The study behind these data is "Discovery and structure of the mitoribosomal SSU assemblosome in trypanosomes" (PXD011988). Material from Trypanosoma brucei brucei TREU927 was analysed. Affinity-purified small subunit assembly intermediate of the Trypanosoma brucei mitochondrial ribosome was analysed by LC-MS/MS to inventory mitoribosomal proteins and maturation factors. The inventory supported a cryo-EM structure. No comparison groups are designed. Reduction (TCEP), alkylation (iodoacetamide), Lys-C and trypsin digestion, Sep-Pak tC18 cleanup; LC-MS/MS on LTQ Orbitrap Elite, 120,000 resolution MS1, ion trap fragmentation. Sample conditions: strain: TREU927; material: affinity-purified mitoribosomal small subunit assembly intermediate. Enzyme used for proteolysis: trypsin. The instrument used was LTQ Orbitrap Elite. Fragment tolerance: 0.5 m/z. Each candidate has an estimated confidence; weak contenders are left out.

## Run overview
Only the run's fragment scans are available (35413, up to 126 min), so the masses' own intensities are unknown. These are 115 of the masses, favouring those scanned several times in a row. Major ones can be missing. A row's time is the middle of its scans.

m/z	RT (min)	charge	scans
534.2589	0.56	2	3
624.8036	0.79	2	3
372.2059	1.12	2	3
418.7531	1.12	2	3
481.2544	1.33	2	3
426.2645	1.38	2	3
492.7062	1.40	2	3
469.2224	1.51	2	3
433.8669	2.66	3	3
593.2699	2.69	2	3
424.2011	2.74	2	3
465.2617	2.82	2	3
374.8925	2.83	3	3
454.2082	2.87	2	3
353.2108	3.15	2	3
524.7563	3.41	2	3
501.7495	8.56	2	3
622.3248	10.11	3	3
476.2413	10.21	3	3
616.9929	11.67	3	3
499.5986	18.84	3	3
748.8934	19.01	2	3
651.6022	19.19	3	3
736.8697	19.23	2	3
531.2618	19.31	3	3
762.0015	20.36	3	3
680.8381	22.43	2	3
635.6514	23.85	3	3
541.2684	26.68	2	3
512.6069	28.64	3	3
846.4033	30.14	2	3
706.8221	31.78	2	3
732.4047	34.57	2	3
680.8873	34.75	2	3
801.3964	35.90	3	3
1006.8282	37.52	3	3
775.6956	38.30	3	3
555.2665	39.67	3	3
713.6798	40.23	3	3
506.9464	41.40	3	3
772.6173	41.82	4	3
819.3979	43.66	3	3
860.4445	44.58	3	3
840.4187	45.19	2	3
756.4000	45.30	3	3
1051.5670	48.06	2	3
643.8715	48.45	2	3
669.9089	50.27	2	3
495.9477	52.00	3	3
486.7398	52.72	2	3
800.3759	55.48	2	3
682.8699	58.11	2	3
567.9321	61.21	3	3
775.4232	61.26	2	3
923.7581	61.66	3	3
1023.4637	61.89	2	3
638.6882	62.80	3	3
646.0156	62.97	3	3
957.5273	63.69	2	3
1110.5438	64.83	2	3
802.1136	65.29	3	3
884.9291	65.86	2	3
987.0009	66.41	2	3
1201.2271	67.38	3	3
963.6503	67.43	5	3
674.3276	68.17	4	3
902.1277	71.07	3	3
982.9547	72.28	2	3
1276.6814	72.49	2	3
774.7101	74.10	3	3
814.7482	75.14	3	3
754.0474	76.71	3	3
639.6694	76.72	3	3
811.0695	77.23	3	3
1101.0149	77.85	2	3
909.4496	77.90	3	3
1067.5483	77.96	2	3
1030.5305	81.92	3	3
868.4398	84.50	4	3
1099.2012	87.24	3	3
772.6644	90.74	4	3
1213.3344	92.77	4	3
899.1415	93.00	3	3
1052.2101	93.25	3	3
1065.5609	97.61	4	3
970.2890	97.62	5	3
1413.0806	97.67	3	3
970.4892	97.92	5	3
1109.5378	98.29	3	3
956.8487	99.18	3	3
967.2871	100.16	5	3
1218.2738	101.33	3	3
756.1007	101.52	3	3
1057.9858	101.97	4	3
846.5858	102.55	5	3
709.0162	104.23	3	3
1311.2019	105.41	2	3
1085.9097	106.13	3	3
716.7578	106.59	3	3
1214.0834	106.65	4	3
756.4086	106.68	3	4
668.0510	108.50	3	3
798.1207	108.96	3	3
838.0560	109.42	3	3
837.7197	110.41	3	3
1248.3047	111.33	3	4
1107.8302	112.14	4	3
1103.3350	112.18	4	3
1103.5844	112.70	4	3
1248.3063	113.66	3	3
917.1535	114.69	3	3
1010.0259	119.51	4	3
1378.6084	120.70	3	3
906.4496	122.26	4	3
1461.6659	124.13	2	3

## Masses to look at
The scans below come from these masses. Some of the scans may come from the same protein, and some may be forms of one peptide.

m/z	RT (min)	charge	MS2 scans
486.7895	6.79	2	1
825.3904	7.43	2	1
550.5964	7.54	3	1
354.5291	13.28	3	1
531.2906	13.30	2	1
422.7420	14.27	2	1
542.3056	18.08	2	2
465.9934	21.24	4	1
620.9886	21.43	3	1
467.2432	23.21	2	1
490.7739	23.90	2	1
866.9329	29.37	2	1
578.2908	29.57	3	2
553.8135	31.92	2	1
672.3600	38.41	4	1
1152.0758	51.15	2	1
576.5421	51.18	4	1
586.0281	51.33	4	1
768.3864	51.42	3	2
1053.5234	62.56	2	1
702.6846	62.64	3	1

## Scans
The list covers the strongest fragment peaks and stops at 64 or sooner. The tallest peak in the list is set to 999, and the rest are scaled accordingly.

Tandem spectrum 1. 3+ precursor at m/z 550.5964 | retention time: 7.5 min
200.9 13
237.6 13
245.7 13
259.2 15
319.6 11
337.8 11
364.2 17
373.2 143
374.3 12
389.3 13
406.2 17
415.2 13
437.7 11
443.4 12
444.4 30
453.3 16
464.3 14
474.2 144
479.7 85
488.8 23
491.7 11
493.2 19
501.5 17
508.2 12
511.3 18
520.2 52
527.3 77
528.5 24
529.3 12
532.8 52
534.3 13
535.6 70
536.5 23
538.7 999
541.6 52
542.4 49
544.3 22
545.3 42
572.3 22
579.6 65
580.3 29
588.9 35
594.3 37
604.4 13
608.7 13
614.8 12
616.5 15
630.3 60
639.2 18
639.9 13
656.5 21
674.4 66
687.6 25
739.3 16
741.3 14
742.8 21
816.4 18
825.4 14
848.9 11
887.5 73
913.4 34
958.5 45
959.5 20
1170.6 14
Assigned peaks:
474.2 y4+
545.3 y5+
674.4 y6+
687.6 y13++
488.8 b9++
588.9 b11++
527.3 y5-H2O+
656.5 y6-H2O+
958.5 b9-H2O+
479.7 b9-H2O++
544.3 b10-H2O++
630.3 b12-H2O++
373.2 y3+ or y7++
Call: EFEQKGDAAEATPTR
Estimated probability: 0.99

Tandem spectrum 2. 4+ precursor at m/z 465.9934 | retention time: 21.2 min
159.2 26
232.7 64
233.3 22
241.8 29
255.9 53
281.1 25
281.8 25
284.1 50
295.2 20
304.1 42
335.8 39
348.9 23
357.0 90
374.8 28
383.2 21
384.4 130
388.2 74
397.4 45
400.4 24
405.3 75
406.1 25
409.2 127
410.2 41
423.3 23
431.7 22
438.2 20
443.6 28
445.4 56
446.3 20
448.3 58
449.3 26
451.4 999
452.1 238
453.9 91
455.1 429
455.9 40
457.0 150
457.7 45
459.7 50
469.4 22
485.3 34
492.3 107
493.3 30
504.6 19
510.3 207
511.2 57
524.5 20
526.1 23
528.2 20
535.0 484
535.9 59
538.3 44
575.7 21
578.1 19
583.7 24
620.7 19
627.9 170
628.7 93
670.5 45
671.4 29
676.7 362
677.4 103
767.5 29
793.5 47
Assigned peaks:
535.0 y9++
357.0 y9+++
627.9 y10++
676.7 y11++
409.2 b4+
510.3 b5+
793.5 b7+
492.3 b5-H2O+
453.9 b8-H2O++
451.4 y11+++ or y4-H2O+
159.2 Imm-W
410.2 b4+ iso1
493.3 b5-H2O+ iso1
511.2 b5+ iso1
Call: HEAATPWMQLVQHGKK
Estimated probability: 0.99

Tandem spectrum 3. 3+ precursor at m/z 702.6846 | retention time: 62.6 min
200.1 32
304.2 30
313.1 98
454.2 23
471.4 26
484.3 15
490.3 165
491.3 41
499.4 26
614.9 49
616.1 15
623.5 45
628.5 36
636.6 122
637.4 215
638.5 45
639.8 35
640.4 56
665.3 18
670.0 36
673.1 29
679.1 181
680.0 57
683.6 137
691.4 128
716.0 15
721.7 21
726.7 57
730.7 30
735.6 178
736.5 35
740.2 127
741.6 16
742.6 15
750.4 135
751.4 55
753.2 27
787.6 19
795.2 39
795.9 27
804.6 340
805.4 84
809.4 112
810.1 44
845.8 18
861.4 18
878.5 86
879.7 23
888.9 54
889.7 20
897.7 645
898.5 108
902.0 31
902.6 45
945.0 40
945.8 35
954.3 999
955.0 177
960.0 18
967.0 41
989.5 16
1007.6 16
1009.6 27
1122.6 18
Assigned peaks:
304.2 y2+
490.3 y3+
637.4 y4+
750.4 y5+
878.5 y6+
1122.6 y8+
639.8 y9++
683.6 y10++
740.2 y11++
804.6 y12++
897.7 y13++
954.3 y14++
636.6 y14+++
200.1 b2+
313.1 b3+
499.4 b4+
628.5 b5+
614.9 b10++
735.6 b12++
809.4 b13++
902.0 b14++
679.1 b11++ or y15+++
491.3 y3+ iso1
638.5 y4+ iso1
751.4 y5+ iso1
879.7 y6+ iso1
Call: AQLWELSRDEQLFWER
Estimated probability: 0.99

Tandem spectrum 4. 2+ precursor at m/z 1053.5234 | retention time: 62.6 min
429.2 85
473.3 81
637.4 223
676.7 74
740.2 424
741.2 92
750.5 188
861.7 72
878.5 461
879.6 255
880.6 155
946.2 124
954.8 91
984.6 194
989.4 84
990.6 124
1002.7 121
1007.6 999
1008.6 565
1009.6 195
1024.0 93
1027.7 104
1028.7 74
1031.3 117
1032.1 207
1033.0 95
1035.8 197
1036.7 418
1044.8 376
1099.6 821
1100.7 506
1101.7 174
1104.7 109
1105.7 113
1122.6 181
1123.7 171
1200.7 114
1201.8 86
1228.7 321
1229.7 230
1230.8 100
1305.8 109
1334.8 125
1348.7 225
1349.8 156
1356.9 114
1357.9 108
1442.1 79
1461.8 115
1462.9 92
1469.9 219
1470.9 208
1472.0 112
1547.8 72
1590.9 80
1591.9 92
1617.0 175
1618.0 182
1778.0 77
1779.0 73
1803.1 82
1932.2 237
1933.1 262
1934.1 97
Same neutral mass as scan 3, at another charge and at about the same time. The peaks in common include scan 3's y4+, y5+, y6+, y8+ and y11++.
Assigned peaks:
637.4 y4+
750.5 y5+
878.5 y6+
1007.6 y7+
1122.6 y8+
740.2 y11++
984.6 b8+
1099.6 b9+
1228.7 b10+
1356.9 b11+
1469.9 b12+
1617.0 b13+
1803.1 b14+
473.3 y3-NH3+
861.7 y6-NH3+
990.6 y7-NH3+
1104.7 y8-H2O+
1105.7 y8-NH3+
1348.7 y10-NH3+
1461.8 y11-NH3+
1590.9 y12-NH3+
1044.8 p-H2O++
879.6 y6+ iso1
1008.6 y7+ iso1
1100.7 b9+ iso1
1229.7 b10+ iso1
1349.8 y10-NH3+ iso1
1357.9 b11+ iso1
1462.9 y11-NH3+ iso1
1470.9 b12+ iso1
1591.9 y12-NH3+ iso1
1618.0 b13+ iso1
Call: AQLWELSRDEQLFWER
Estimated probability: 0.99

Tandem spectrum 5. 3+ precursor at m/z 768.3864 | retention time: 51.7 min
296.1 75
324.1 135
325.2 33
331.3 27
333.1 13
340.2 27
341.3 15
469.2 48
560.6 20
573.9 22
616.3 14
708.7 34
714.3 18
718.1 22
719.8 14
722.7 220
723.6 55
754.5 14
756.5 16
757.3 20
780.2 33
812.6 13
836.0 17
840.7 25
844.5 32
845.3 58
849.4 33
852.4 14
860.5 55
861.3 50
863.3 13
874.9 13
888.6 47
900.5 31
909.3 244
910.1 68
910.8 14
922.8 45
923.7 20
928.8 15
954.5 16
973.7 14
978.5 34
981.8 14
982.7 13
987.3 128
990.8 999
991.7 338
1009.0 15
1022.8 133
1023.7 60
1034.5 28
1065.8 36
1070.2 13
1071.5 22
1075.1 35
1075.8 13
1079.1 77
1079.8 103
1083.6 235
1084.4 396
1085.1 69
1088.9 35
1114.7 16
Assigned peaks:
331.3 y3+
888.6 y8+
722.7 y13++
780.2 y14++
844.5 y15++
909.3 y16++
990.8 y17++
1083.6 y18++
324.1 b2+
860.5 b6+
573.9 b9++
708.7 b11++
922.8 b15++
987.3 b16++
1022.8 b17++
1079.1 b18++
469.2 b3-H2O+
Call: HWYEEDANTLRPLAFEALK
Estimated probability: 0.99

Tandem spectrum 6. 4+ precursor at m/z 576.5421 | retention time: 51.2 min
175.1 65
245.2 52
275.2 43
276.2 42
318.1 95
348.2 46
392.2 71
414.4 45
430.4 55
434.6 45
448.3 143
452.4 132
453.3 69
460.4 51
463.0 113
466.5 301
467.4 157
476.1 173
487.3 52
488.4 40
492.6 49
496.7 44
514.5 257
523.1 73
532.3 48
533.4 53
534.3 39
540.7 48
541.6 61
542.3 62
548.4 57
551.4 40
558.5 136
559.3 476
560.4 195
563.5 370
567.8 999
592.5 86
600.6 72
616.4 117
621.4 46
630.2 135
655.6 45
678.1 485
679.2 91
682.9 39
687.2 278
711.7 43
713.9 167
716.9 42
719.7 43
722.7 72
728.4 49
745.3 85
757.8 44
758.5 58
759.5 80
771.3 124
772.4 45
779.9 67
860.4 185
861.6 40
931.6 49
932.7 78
Assigned peaks:
460.4 y4+
687.2 y12++
563.5 y15+++
487.3 b3+
616.4 b4+
745.3 b5+
860.4 b6+
466.5 b7++
630.2 y11++ or b10++
678.1 y12-H2O++ or y6+
Call: HWYEEDANTLRPLAFEALK
Estimated probability: 0.99

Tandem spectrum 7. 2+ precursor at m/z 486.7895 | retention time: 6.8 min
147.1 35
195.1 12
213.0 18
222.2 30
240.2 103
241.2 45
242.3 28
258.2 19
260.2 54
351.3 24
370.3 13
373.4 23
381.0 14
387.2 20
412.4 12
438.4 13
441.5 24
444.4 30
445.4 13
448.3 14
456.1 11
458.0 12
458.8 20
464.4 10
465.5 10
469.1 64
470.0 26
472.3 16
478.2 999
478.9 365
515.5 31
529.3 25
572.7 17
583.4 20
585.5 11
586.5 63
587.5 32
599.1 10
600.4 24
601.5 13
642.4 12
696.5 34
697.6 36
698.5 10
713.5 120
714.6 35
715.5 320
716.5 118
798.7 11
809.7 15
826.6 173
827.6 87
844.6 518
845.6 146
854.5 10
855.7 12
Assigned peaks:
147.1 y1+
260.2 y2+
373.4 y3+
444.4 y4+
515.5 y5+
586.5 y6+
715.5 y7+
844.6 y8+
387.2 b3+
529.3 b5+
600.4 b6+
713.5 b7+
826.6 b8+
697.6 y7-H2O+
240.2 b2-H2O+
583.4 b6-NH3+
696.5 b7-NH3+
478.2 p-H2O++
587.5 y6+ iso1
714.6 b7+ iso1
716.5 y7+ iso1
827.6 b8+ iso1
845.6 y8+ iso1
Call: KEEAAALLK
Estimated probability: 0.99

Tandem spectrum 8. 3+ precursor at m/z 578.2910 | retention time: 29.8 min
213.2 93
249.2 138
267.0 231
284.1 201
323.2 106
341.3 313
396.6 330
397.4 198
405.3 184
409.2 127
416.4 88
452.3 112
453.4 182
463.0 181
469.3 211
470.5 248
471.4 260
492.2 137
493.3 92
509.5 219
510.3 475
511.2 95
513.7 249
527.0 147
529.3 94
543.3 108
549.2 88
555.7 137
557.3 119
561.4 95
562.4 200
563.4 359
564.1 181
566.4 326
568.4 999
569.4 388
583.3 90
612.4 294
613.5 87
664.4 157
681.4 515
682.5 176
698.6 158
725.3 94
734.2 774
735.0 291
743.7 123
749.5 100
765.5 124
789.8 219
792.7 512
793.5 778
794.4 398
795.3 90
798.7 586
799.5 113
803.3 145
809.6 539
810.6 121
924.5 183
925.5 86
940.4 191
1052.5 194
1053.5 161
Relative to scan 2, this peptide measures about 128.09 Da lighter. Shared peaks include that scan's b4+, b5+ and b7+. Moved by the same mass, divided by the ion's charge: that scan's y10++ to 564.1 (y9++ here), y11++ to 612.4 (y10++ here).
Assigned peaks:
341.3 y3+
469.3 y4+
568.4 y5+
681.4 y6+
809.6 y7+
405.3 y7++
940.4 y8+
564.1 y9++
612.4 y10++
698.6 y12++
734.2 y13++
798.7 y14++
267.0 b2+
409.2 b4+
510.3 b5+
793.5 b7+
924.5 b8+
463.0 b8++
1052.5 b9+
527.0 b9++
583.3 b10++
765.5 b13++
323.2 y3-H2O+
452.3 y4-NH3+
249.2 b2-H2O+
492.2 b5-H2O+
511.2 b5+ iso1
569.4 y5+ iso1
682.5 y6+ iso1
794.4 b7+ iso1
810.6 y7+ iso1
925.5 b8+ iso1
1053.5 b9+ iso1
Call: HEAATPWMQLVQHGK
Estimated probability: 0.99

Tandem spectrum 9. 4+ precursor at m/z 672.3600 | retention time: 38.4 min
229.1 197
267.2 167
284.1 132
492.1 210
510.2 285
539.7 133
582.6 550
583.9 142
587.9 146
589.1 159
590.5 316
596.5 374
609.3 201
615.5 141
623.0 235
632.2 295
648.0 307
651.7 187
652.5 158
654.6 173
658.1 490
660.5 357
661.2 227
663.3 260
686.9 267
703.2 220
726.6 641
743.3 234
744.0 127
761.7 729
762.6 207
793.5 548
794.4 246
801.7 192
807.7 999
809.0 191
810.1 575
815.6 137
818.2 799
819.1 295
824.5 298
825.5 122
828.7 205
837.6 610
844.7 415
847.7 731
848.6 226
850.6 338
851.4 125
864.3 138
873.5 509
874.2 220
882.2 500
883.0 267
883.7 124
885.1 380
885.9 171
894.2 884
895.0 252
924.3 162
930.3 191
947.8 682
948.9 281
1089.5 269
Against scan 2, the neutral mass is about 825.47 Da heavier. Recurring here: scan 2's b5+ and b7+. Shifted by that mass, divided by the ion's charge: scan 2's y9++ to 947.8 (y17++ here), y11++ to 1089.5 (y19++ here).
Assigned peaks:
844.7 y8+
648.0 y12++
761.7 y14++
818.2 y15++
882.2 y16++
947.8 y17++
1089.5 y19++
726.6 y19+++
807.7 y22+++
850.6 y23+++
267.2 b2+
510.2 b5+
793.5 b7+
924.3 b8+
658.1 b17+++
810.1 b22+++
847.7 b23+++
794.4 b7+ iso1
Call: HEAATPWMQLVQHGKKEEAAALLK
Estimated probability: 0.99

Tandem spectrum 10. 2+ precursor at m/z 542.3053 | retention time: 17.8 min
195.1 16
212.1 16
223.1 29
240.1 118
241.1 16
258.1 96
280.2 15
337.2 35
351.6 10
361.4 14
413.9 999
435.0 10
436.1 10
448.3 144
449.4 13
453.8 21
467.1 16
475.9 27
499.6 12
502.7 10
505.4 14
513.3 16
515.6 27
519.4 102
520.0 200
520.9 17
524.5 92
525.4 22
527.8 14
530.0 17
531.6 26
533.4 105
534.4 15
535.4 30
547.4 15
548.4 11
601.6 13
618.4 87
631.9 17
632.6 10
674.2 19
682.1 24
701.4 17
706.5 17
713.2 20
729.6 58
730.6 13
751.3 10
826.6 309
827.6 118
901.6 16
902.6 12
Assigned peaks:
448.3 y4+
519.4 y5+
729.6 y7+
826.6 y8+
413.9 y8++
258.1 b2+
240.1 b2-H2O+
337.2 b3-H2O+
618.4 b6-H2O+
533.4 p-H2O++
449.4 y4+ iso1
730.6 y7+ iso1
827.6 y8+ iso1
Call: EQPPLASTLK
Estimated probability: 0.98

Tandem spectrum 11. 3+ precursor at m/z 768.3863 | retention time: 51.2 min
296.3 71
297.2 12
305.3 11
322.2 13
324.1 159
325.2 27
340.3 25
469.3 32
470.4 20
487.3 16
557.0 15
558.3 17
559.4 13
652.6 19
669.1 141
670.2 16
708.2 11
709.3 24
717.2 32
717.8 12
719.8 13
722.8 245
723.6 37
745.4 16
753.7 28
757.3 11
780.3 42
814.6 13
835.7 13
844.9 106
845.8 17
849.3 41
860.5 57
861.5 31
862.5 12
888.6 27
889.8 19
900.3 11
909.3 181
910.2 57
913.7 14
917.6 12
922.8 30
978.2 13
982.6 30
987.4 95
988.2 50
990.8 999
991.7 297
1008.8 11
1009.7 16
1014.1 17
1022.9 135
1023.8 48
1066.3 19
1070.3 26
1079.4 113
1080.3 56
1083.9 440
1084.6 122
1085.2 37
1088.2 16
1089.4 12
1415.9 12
The same precursor as scan 5. Shared peaks include that scan's b17++, b18++, y8+, y14++, y15++, y16++, y17++ and y18++.
Assigned peaks:
888.6 y8+
780.3 y14++
844.9 y15++
909.3 y16++
990.8 y17++
1083.9 y18++
324.1 b2+
860.5 b6+
849.3 b14++
922.8 b15++
987.4 b16++
1022.9 b17++
1079.4 b18++
469.3 b3-H2O+
296.3 a2+
722.8 y13++ or y18+++
861.5 b6+ iso1
889.8 y8+ iso1
Call: HWYEEDANTLRPLAFEALK
Estimated probability: 0.99

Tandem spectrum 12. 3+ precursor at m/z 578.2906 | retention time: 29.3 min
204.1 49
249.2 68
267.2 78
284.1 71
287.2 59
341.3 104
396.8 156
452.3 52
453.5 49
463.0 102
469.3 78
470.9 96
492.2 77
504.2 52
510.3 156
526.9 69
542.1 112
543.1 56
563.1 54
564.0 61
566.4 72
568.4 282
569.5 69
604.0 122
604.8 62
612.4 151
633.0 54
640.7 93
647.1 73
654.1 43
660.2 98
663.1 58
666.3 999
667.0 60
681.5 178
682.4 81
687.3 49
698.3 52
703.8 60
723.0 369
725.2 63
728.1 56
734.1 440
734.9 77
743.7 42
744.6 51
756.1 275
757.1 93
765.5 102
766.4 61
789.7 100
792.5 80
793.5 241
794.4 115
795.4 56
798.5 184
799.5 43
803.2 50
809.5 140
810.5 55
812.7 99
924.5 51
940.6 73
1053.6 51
The same precursor as scan 8. Shared peaks include scan 8's y5+, y6+, y7+, y8+, y9++, y10++, y13++ and y14++.
Assigned peaks:
204.1 y2+
341.3 y3+
469.3 y4+
568.4 y5+
681.5 y6+
809.5 y7+
940.6 y8+
470.9 y8++
564.0 y9++
612.4 y10++
663.1 y11++
734.1 y13++
798.5 y14++
267.2 b2+
510.3 b5+
793.5 b7+
924.5 b8+
463.0 b8++
633.0 b11++
765.5 b13++
452.3 y4-NH3+
249.2 b2-H2O+
569.5 y5+ iso1
682.4 y6+ iso1
794.4 b7+ iso1
810.5 y7+ iso1
Call: HEAATPWMQLVQHGK
Estimated probability: 0.99

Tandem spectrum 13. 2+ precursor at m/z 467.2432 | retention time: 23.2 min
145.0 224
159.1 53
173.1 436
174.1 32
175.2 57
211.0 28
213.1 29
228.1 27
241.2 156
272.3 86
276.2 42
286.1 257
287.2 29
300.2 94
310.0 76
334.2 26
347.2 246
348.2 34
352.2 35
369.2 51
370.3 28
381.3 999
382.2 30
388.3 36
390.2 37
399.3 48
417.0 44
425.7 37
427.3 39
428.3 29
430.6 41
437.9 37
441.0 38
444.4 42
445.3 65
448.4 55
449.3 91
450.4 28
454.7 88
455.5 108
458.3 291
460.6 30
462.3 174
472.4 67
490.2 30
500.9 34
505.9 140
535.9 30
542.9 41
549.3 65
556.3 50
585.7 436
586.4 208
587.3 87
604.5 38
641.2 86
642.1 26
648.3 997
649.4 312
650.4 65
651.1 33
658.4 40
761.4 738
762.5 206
Assigned peaks:
175.2 y1+
276.2 y2+
347.2 y3+
462.3 y4+
648.3 y5+
761.4 y6+
381.3 y6++
173.1 b2+
286.1 b3+
472.4 b4+
587.3 b5+
658.4 b6+
445.3 y4-NH3+
145.0 a2+
458.3 p-H2O++
159.1 Imm-W
649.4 y5+ iso1
762.5 y6+ iso1
Call: TALWDATR
Estimated probability: 0.99

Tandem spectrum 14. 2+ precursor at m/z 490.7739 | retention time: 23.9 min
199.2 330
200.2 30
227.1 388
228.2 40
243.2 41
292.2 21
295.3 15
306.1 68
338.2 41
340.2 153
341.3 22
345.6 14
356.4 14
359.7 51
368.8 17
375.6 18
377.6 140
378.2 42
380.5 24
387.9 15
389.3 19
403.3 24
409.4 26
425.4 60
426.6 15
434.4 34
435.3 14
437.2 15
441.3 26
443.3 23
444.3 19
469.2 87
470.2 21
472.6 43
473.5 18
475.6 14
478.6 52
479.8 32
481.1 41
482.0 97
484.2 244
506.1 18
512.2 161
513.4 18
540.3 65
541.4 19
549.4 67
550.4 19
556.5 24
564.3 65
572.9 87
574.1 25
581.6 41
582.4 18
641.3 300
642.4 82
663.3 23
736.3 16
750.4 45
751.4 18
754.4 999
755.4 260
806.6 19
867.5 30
Assigned peaks:
338.2 y2+
512.2 y4+
641.3 y5+
754.4 y6+
377.6 y6++
867.5 y7+
434.4 y7++
227.1 b2+
340.2 b3+
469.2 b4+
199.2 a2+
441.3 a4+
482.0 p-H2O++
470.2 b4+ iso1
513.4 y4+ iso1
642.4 y5+ iso1
755.4 y6+ iso1
Call: LLLESSYR
Estimated probability: 0.99

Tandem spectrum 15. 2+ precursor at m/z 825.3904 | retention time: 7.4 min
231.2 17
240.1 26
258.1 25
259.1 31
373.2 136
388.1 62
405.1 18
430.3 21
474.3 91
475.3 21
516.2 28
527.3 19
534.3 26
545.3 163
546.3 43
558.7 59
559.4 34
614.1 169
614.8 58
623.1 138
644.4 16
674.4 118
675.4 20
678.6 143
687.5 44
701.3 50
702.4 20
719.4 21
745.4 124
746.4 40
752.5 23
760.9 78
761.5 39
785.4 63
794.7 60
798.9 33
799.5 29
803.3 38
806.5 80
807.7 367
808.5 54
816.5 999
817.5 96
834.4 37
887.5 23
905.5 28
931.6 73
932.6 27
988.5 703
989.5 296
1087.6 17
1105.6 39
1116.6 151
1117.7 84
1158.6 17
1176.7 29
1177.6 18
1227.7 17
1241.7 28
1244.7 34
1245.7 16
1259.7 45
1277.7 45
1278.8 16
The same neutral mass as scan 1, at another charge and at about the same time. The peaks in common include that scan's y4+, y5+, y6+ and y13++.
Assigned peaks:
373.2 y3+
474.3 y4+
545.3 y5+
674.4 y6+
745.4 y7+
931.6 y9+
988.5 y10+
1116.6 y11+
1244.7 y12+
623.1 y12++
687.5 y13++
760.9 y14++
534.3 b4+
719.4 b6+
834.4 b7+
905.5 b8+
1105.6 b10+
1176.7 b11+
1277.7 b12+
527.3 y5-H2O+
614.1 y12-H2O++
678.6 y13-H2O++
388.1 b3-H2O+
516.2 b4-H2O+
644.4 b5-H2O+
701.3 b6-H2O+
887.5 b8-H2O+
1087.6 b10-H2O+
1158.6 b11-H2O+
1259.7 b12-H2O+
475.3 y4+ iso1
546.3 y5+ iso1
675.4 y6+ iso1
746.4 y7+ iso1
932.6 y9+ iso1
989.5 y10+ iso1
1117.7 y11+ iso1
1177.6 b11+ iso1
1245.7 y12+ iso1
1278.8 b12+ iso1
Call: EFEQKGDAAEATPTR
Estimated probability: 0.99

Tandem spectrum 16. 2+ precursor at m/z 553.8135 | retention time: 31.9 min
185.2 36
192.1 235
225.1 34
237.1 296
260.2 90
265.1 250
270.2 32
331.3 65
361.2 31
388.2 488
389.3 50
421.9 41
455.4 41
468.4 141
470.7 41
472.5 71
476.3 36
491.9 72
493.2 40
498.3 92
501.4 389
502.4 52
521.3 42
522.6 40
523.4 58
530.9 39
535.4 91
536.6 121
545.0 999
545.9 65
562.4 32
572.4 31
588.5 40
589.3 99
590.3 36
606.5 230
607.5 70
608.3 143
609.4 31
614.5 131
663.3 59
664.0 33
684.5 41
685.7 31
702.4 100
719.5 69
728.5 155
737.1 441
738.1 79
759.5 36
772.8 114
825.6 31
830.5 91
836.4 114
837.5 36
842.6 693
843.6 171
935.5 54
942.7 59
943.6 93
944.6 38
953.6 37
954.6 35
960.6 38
Assigned peaks:
260.2 y2+
331.3 y3+
388.2 y4+
501.4 y5+
614.5 y6+
728.5 y7+
842.6 y8+
421.9 y8++
943.6 y9+
265.1 b2+
493.2 b4+
719.5 b6+
960.6 b9+
361.2 b3-H2O+
476.3 b4-NH3+
589.3 b5-NH3+
702.4 b6-NH3+
759.5 b7-NH3+
237.1 a2+
545.0 p-H2O++
389.3 y4+ iso1
502.4 y5+ iso1
590.3 b5-NH3+ iso1
843.6 y8+ iso1
944.6 y9+ iso1
Call: YTNNLIGALK
Estimated probability: 0.99

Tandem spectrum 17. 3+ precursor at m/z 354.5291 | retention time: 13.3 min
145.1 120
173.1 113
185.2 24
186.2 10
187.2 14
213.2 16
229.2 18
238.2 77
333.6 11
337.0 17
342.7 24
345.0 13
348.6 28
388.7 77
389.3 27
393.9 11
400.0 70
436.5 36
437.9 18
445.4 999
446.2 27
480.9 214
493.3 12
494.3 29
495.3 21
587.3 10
Compared with scan 13, the neutral mass is about 128.09 Da heavier. Shared peaks include scan 13's b2+ and b5+. Shifted by that mass, divided by the ion's charge: scan 13's y6++ to 445.4 (y7++ here).
Assigned peaks:
238.2 y4++
388.7 y6++
445.4 y7++
480.9 y8++
173.1 b2+
587.3 b5+
145.1 a2+
348.6 p-H2O+++
Call: TALWDATRK
Estimated probability: 0.99

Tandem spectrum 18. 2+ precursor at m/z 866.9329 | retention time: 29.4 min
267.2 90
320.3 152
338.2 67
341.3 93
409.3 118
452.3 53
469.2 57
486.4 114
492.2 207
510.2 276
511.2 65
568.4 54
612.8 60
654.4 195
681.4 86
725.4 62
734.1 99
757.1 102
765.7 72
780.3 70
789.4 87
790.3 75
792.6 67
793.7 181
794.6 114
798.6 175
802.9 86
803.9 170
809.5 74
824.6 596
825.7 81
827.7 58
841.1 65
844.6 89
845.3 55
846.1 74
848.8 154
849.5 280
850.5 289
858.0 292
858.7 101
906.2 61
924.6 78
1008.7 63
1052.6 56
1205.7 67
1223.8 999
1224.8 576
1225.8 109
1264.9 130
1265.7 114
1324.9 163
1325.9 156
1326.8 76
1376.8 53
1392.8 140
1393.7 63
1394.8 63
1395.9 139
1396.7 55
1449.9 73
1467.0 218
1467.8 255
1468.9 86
Same neutral mass as scan 8, in a different charge state and at about the same time. Shared peaks include scan 8's y3+, y4+, y5+, y6+, y7+, y10++, y13++ and y14++.
Assigned peaks:
341.3 y3+
469.2 y4+
568.4 y5+
681.4 y6+
809.5 y7+
1223.8 y10+
612.8 y10++
1324.9 y11+
1395.9 y12+
1467.0 y13+
734.1 y13++
798.6 y14++
267.2 b2+
338.2 b3+
409.3 b4+
510.2 b5+
924.6 b8+
1052.6 b9+
1264.9 b11+
1392.8 b12+
452.3 y4-NH3+
792.6 y7-NH3+
1205.7 y10-H2O+
1449.9 y13-NH3+
320.3 b3-H2O+
492.2 b5-H2O+
858.0 p-H2O++
511.2 b5+ iso1
1224.8 y10+ iso1
1265.7 b11+ iso1
1325.9 y11+ iso1
1393.7 b12+ iso1
1396.7 y12+ iso1
Call: HEAATPWMQLVQHGK
Estimated probability: 0.99

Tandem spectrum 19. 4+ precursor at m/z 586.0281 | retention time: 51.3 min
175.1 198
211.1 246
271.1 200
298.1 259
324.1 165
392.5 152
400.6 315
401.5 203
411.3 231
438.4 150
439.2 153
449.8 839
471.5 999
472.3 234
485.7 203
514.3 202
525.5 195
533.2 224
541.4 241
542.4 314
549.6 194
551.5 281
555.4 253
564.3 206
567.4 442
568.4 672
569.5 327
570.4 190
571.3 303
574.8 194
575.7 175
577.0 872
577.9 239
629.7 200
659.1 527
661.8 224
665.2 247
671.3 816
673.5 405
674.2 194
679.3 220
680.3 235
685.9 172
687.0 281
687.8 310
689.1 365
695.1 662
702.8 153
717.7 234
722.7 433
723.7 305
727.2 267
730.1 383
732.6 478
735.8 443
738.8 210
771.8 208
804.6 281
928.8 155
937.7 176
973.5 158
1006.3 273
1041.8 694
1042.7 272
Compared with scan 5, the neutral mass is about 37.95 Da heavier. Recurring here: scan 5's b2+ and y13++. Shifted by that mass, divided by the ion's charge: scan 5's b11++ to 727.2, b16++ to 1006.3, b17++ to 1041.8.
Assigned peaks:
687.0 y12++
722.7 y13++
673.5 y17+++
324.1 b2+
449.8 b6++
542.4 b8++
727.2 b11++
555.4 b13+++
1006.3 b16++
671.3 b16+++
1041.8 b17++
732.6 b18+++
Call: HWYEEDANTLRPLAFEALK with a calcium ion in place of two protons (+37.947 Da); the site is not settled
Estimated probability: 0.65

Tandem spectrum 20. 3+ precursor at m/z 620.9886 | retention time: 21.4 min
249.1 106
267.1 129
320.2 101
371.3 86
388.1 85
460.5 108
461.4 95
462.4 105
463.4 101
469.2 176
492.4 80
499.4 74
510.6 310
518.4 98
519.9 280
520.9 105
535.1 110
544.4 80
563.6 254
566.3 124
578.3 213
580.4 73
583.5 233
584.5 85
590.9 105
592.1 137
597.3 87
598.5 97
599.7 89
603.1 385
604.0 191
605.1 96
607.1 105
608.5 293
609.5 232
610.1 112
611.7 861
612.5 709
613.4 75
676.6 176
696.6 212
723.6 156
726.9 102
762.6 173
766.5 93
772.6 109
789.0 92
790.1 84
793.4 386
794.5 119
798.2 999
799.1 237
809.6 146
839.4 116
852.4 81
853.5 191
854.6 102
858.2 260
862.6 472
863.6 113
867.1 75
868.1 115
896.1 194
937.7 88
Same neutral mass as scan 2, at another charge and at about the same time. Shared peaks include scan 2's b7+, y9++ and y11++.
Assigned peaks:
597.3 y5+
696.6 y6+
809.6 y7+
937.7 y8+
535.1 y9++
676.6 y11++
726.9 y12++
762.6 y13++
798.2 y14++
862.6 y15++
267.1 b2+
793.4 b7+
583.5 b10++
858.2 b15++
580.4 y5-NH3+
320.2 b3-H2O+
492.4 b5-H2O+
469.2 y4+ or y8++
510.6 b5+ or b13+++
794.5 b7+ iso1
Call: HEAATPWMQLVQHGKK
Estimated probability: 0.99

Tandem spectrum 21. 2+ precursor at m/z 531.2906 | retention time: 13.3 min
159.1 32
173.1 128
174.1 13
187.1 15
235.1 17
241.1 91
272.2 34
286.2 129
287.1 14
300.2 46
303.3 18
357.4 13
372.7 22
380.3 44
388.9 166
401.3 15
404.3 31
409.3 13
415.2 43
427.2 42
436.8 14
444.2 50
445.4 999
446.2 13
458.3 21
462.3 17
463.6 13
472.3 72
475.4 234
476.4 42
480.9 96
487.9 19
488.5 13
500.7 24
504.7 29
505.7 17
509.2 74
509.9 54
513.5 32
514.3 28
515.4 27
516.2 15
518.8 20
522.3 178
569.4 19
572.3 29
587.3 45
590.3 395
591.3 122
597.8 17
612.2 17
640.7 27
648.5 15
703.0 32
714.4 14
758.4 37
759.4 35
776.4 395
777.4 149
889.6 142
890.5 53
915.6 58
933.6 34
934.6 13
Same neutral mass as scan 17, in a different charge state and at about the same time. Shared peaks include scan 17's b2+, b5+, y6++, y7++ and y8++.
Assigned peaks:
303.3 y2+
404.3 y3+
475.4 y4+
590.3 y5+
776.4 y6+
388.9 y6++
889.6 y7+
445.4 y7++
480.9 y8++
173.1 b2+
286.2 b3+
472.3 b4+
587.3 b5+
915.6 b8+
572.3 y5-H2O+
758.4 y6-H2O+
522.3 p-H2O++
159.1 Imm-W
476.4 y4+ iso1
591.3 y5+ iso1
777.4 y6+ iso1
890.5 y7+ iso1
Call: TALWDATRK
Estimated probability: 0.99

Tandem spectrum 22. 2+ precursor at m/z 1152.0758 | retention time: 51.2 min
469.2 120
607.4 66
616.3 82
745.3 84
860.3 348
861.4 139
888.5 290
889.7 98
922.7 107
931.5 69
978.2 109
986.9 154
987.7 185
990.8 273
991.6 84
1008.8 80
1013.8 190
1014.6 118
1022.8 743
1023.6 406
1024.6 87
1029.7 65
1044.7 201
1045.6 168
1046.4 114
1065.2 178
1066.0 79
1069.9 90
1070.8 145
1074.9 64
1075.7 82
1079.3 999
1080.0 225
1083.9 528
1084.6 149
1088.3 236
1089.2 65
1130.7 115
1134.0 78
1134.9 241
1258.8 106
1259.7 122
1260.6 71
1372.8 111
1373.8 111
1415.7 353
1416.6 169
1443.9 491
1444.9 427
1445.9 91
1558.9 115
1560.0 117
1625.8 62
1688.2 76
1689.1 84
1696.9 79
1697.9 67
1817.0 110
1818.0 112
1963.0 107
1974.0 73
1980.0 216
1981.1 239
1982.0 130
The same neutral mass as scan 11, in a different charge state and at about the same time. The peaks in common include scan 11's b6+, b17++, b18++, y8+, y17++ and y18++.
Assigned peaks:
607.4 y5+
888.5 y8+
1044.7 y9+
1258.8 y11+
1372.8 y12+
1443.9 y13+
1558.9 y14+
1817.0 y16+
1980.0 y17+
990.8 y17++
1083.9 y18++
616.3 b4+
745.3 b5+
860.3 b6+
931.5 b7+
1259.7 b10+
1415.7 b11+
1625.8 b13+
1696.9 b14+
1022.8 b17++
1079.3 b18++
1963.0 y17-NH3+
469.2 b3-H2O+
861.4 b6+ iso1
889.7 y8+ iso1
1045.6 y9+ iso1
1260.6 b10+ iso1
1373.8 y12+ iso1
1416.6 b11+ iso1
1444.9 y13+ iso1
1560.0 y14+ iso1
1697.9 b14+ iso1
1818.0 y16+ iso1
1981.1 y17+ iso1
Call: HWYEEDANTLRPLAFEALK
Estimated probability: 0.99

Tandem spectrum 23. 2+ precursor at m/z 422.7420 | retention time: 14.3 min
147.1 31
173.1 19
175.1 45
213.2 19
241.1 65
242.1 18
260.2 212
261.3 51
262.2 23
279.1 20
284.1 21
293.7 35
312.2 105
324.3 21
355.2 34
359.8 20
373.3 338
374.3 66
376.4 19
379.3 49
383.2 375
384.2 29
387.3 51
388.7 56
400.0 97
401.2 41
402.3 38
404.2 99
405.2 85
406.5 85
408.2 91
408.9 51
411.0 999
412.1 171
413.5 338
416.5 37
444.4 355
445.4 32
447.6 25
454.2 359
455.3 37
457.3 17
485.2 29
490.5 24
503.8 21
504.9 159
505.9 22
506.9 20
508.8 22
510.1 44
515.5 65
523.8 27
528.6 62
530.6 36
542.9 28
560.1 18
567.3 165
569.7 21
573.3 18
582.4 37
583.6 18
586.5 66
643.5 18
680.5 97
Compared with scan 7, this peptide measures about 128.09 Da lighter. The peaks in common include that scan's y1+, y2+, y3+, y4+, y5+ and y6+.
Assigned peaks:
147.1 y1+
260.2 y2+
373.3 y3+
444.4 y4+
515.5 y5+
586.5 y6+
241.1 b2-H2O+
312.2 b3-H2O+
383.2 b4-H2O+
454.2 b5-H2O+
567.3 b6-H2O+
680.5 b7-H2O+
413.5 p-H2O++
374.3 y3+ iso1
384.2 b4-H2O+ iso1
445.4 y4+ iso1
455.3 b5-H2O+ iso1
Call: EEAAALLK
Estimated probability: 0.95

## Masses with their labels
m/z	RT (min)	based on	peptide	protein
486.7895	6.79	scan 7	KEEAAALLK	Uncharacterized protein (Q38BP1)
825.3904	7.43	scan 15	EFEQKGDAAEATPTR	Uncharacterized protein (Q38BP1)
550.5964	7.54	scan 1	EFEQKGDAAEATPTR	Uncharacterized protein (Q38BP1)
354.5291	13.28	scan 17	TALWDATRK	Uncharacterized protein (Q38BP1)
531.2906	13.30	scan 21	TALWDATRK	Uncharacterized protein (Q38BP1)
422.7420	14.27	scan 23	EEAAALLK	Uncharacterized protein (Q38BP1)
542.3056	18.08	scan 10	EQPPLASTLK	Uncharacterized protein (Q38BP1)
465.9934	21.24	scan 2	HEAATPWMQLVQHGKK	Uncharacterized protein (Q38BP1)
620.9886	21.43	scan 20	HEAATPWMQLVQHGKK	Uncharacterized protein (Q38BP1)
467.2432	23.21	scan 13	TALWDATR	Uncharacterized protein (Q38BP1)
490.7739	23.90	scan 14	LLLESSYR	Uncharacterized protein (Q38BP1)
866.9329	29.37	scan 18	HEAATPWMQLVQHGK	Uncharacterized protein (Q38BP1)
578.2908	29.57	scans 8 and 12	HEAATPWMQLVQHGK	Uncharacterized protein (Q38BP1)
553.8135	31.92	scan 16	YTNNLIGALK	Uncharacterized protein (Q38BP1)
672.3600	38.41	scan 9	HEAATPWMQLVQHGKKEEAAALLK	Uncharacterized protein (Q38BP1)
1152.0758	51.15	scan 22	HWYEEDANTLRPLAFEALK	Uncharacterized protein (Q38BP1)
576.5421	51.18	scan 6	HWYEEDANTLRPLAFEALK	Uncharacterized protein (Q38BP1)
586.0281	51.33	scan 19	HWYEEDANTLRPLAFEALK plus a calcium ion in place of two protons (+37.947 Da), site not determined (uncertain)	Uncharacterized protein (Q38BP1), if the peptide is right
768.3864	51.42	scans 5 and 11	HWYEEDANTLRPLAFEALK	Uncharacterized protein (Q38BP1)
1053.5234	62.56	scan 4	AQLWELSRDEQLFWER	Uncharacterized protein (Q38BP1)
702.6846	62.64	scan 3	AQLWELSRDEQLFWER	Uncharacterized protein (Q38BP1)

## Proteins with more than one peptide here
- Scans 1, 2, 3, 4, 5, 6, 7, 8, 9, 10, 11, 12, 13, 14, 15, 16, 17, 18, 20, 21, 22 and 23: 13 peptides of Uncharacterized protein (Tb10.70.3840, Q38BP1). These scans cover residues 75-84, 87-94, 179-187, 214-271, 288-297 and 338-353 of its 394 residues. Scan 19 may belong here too.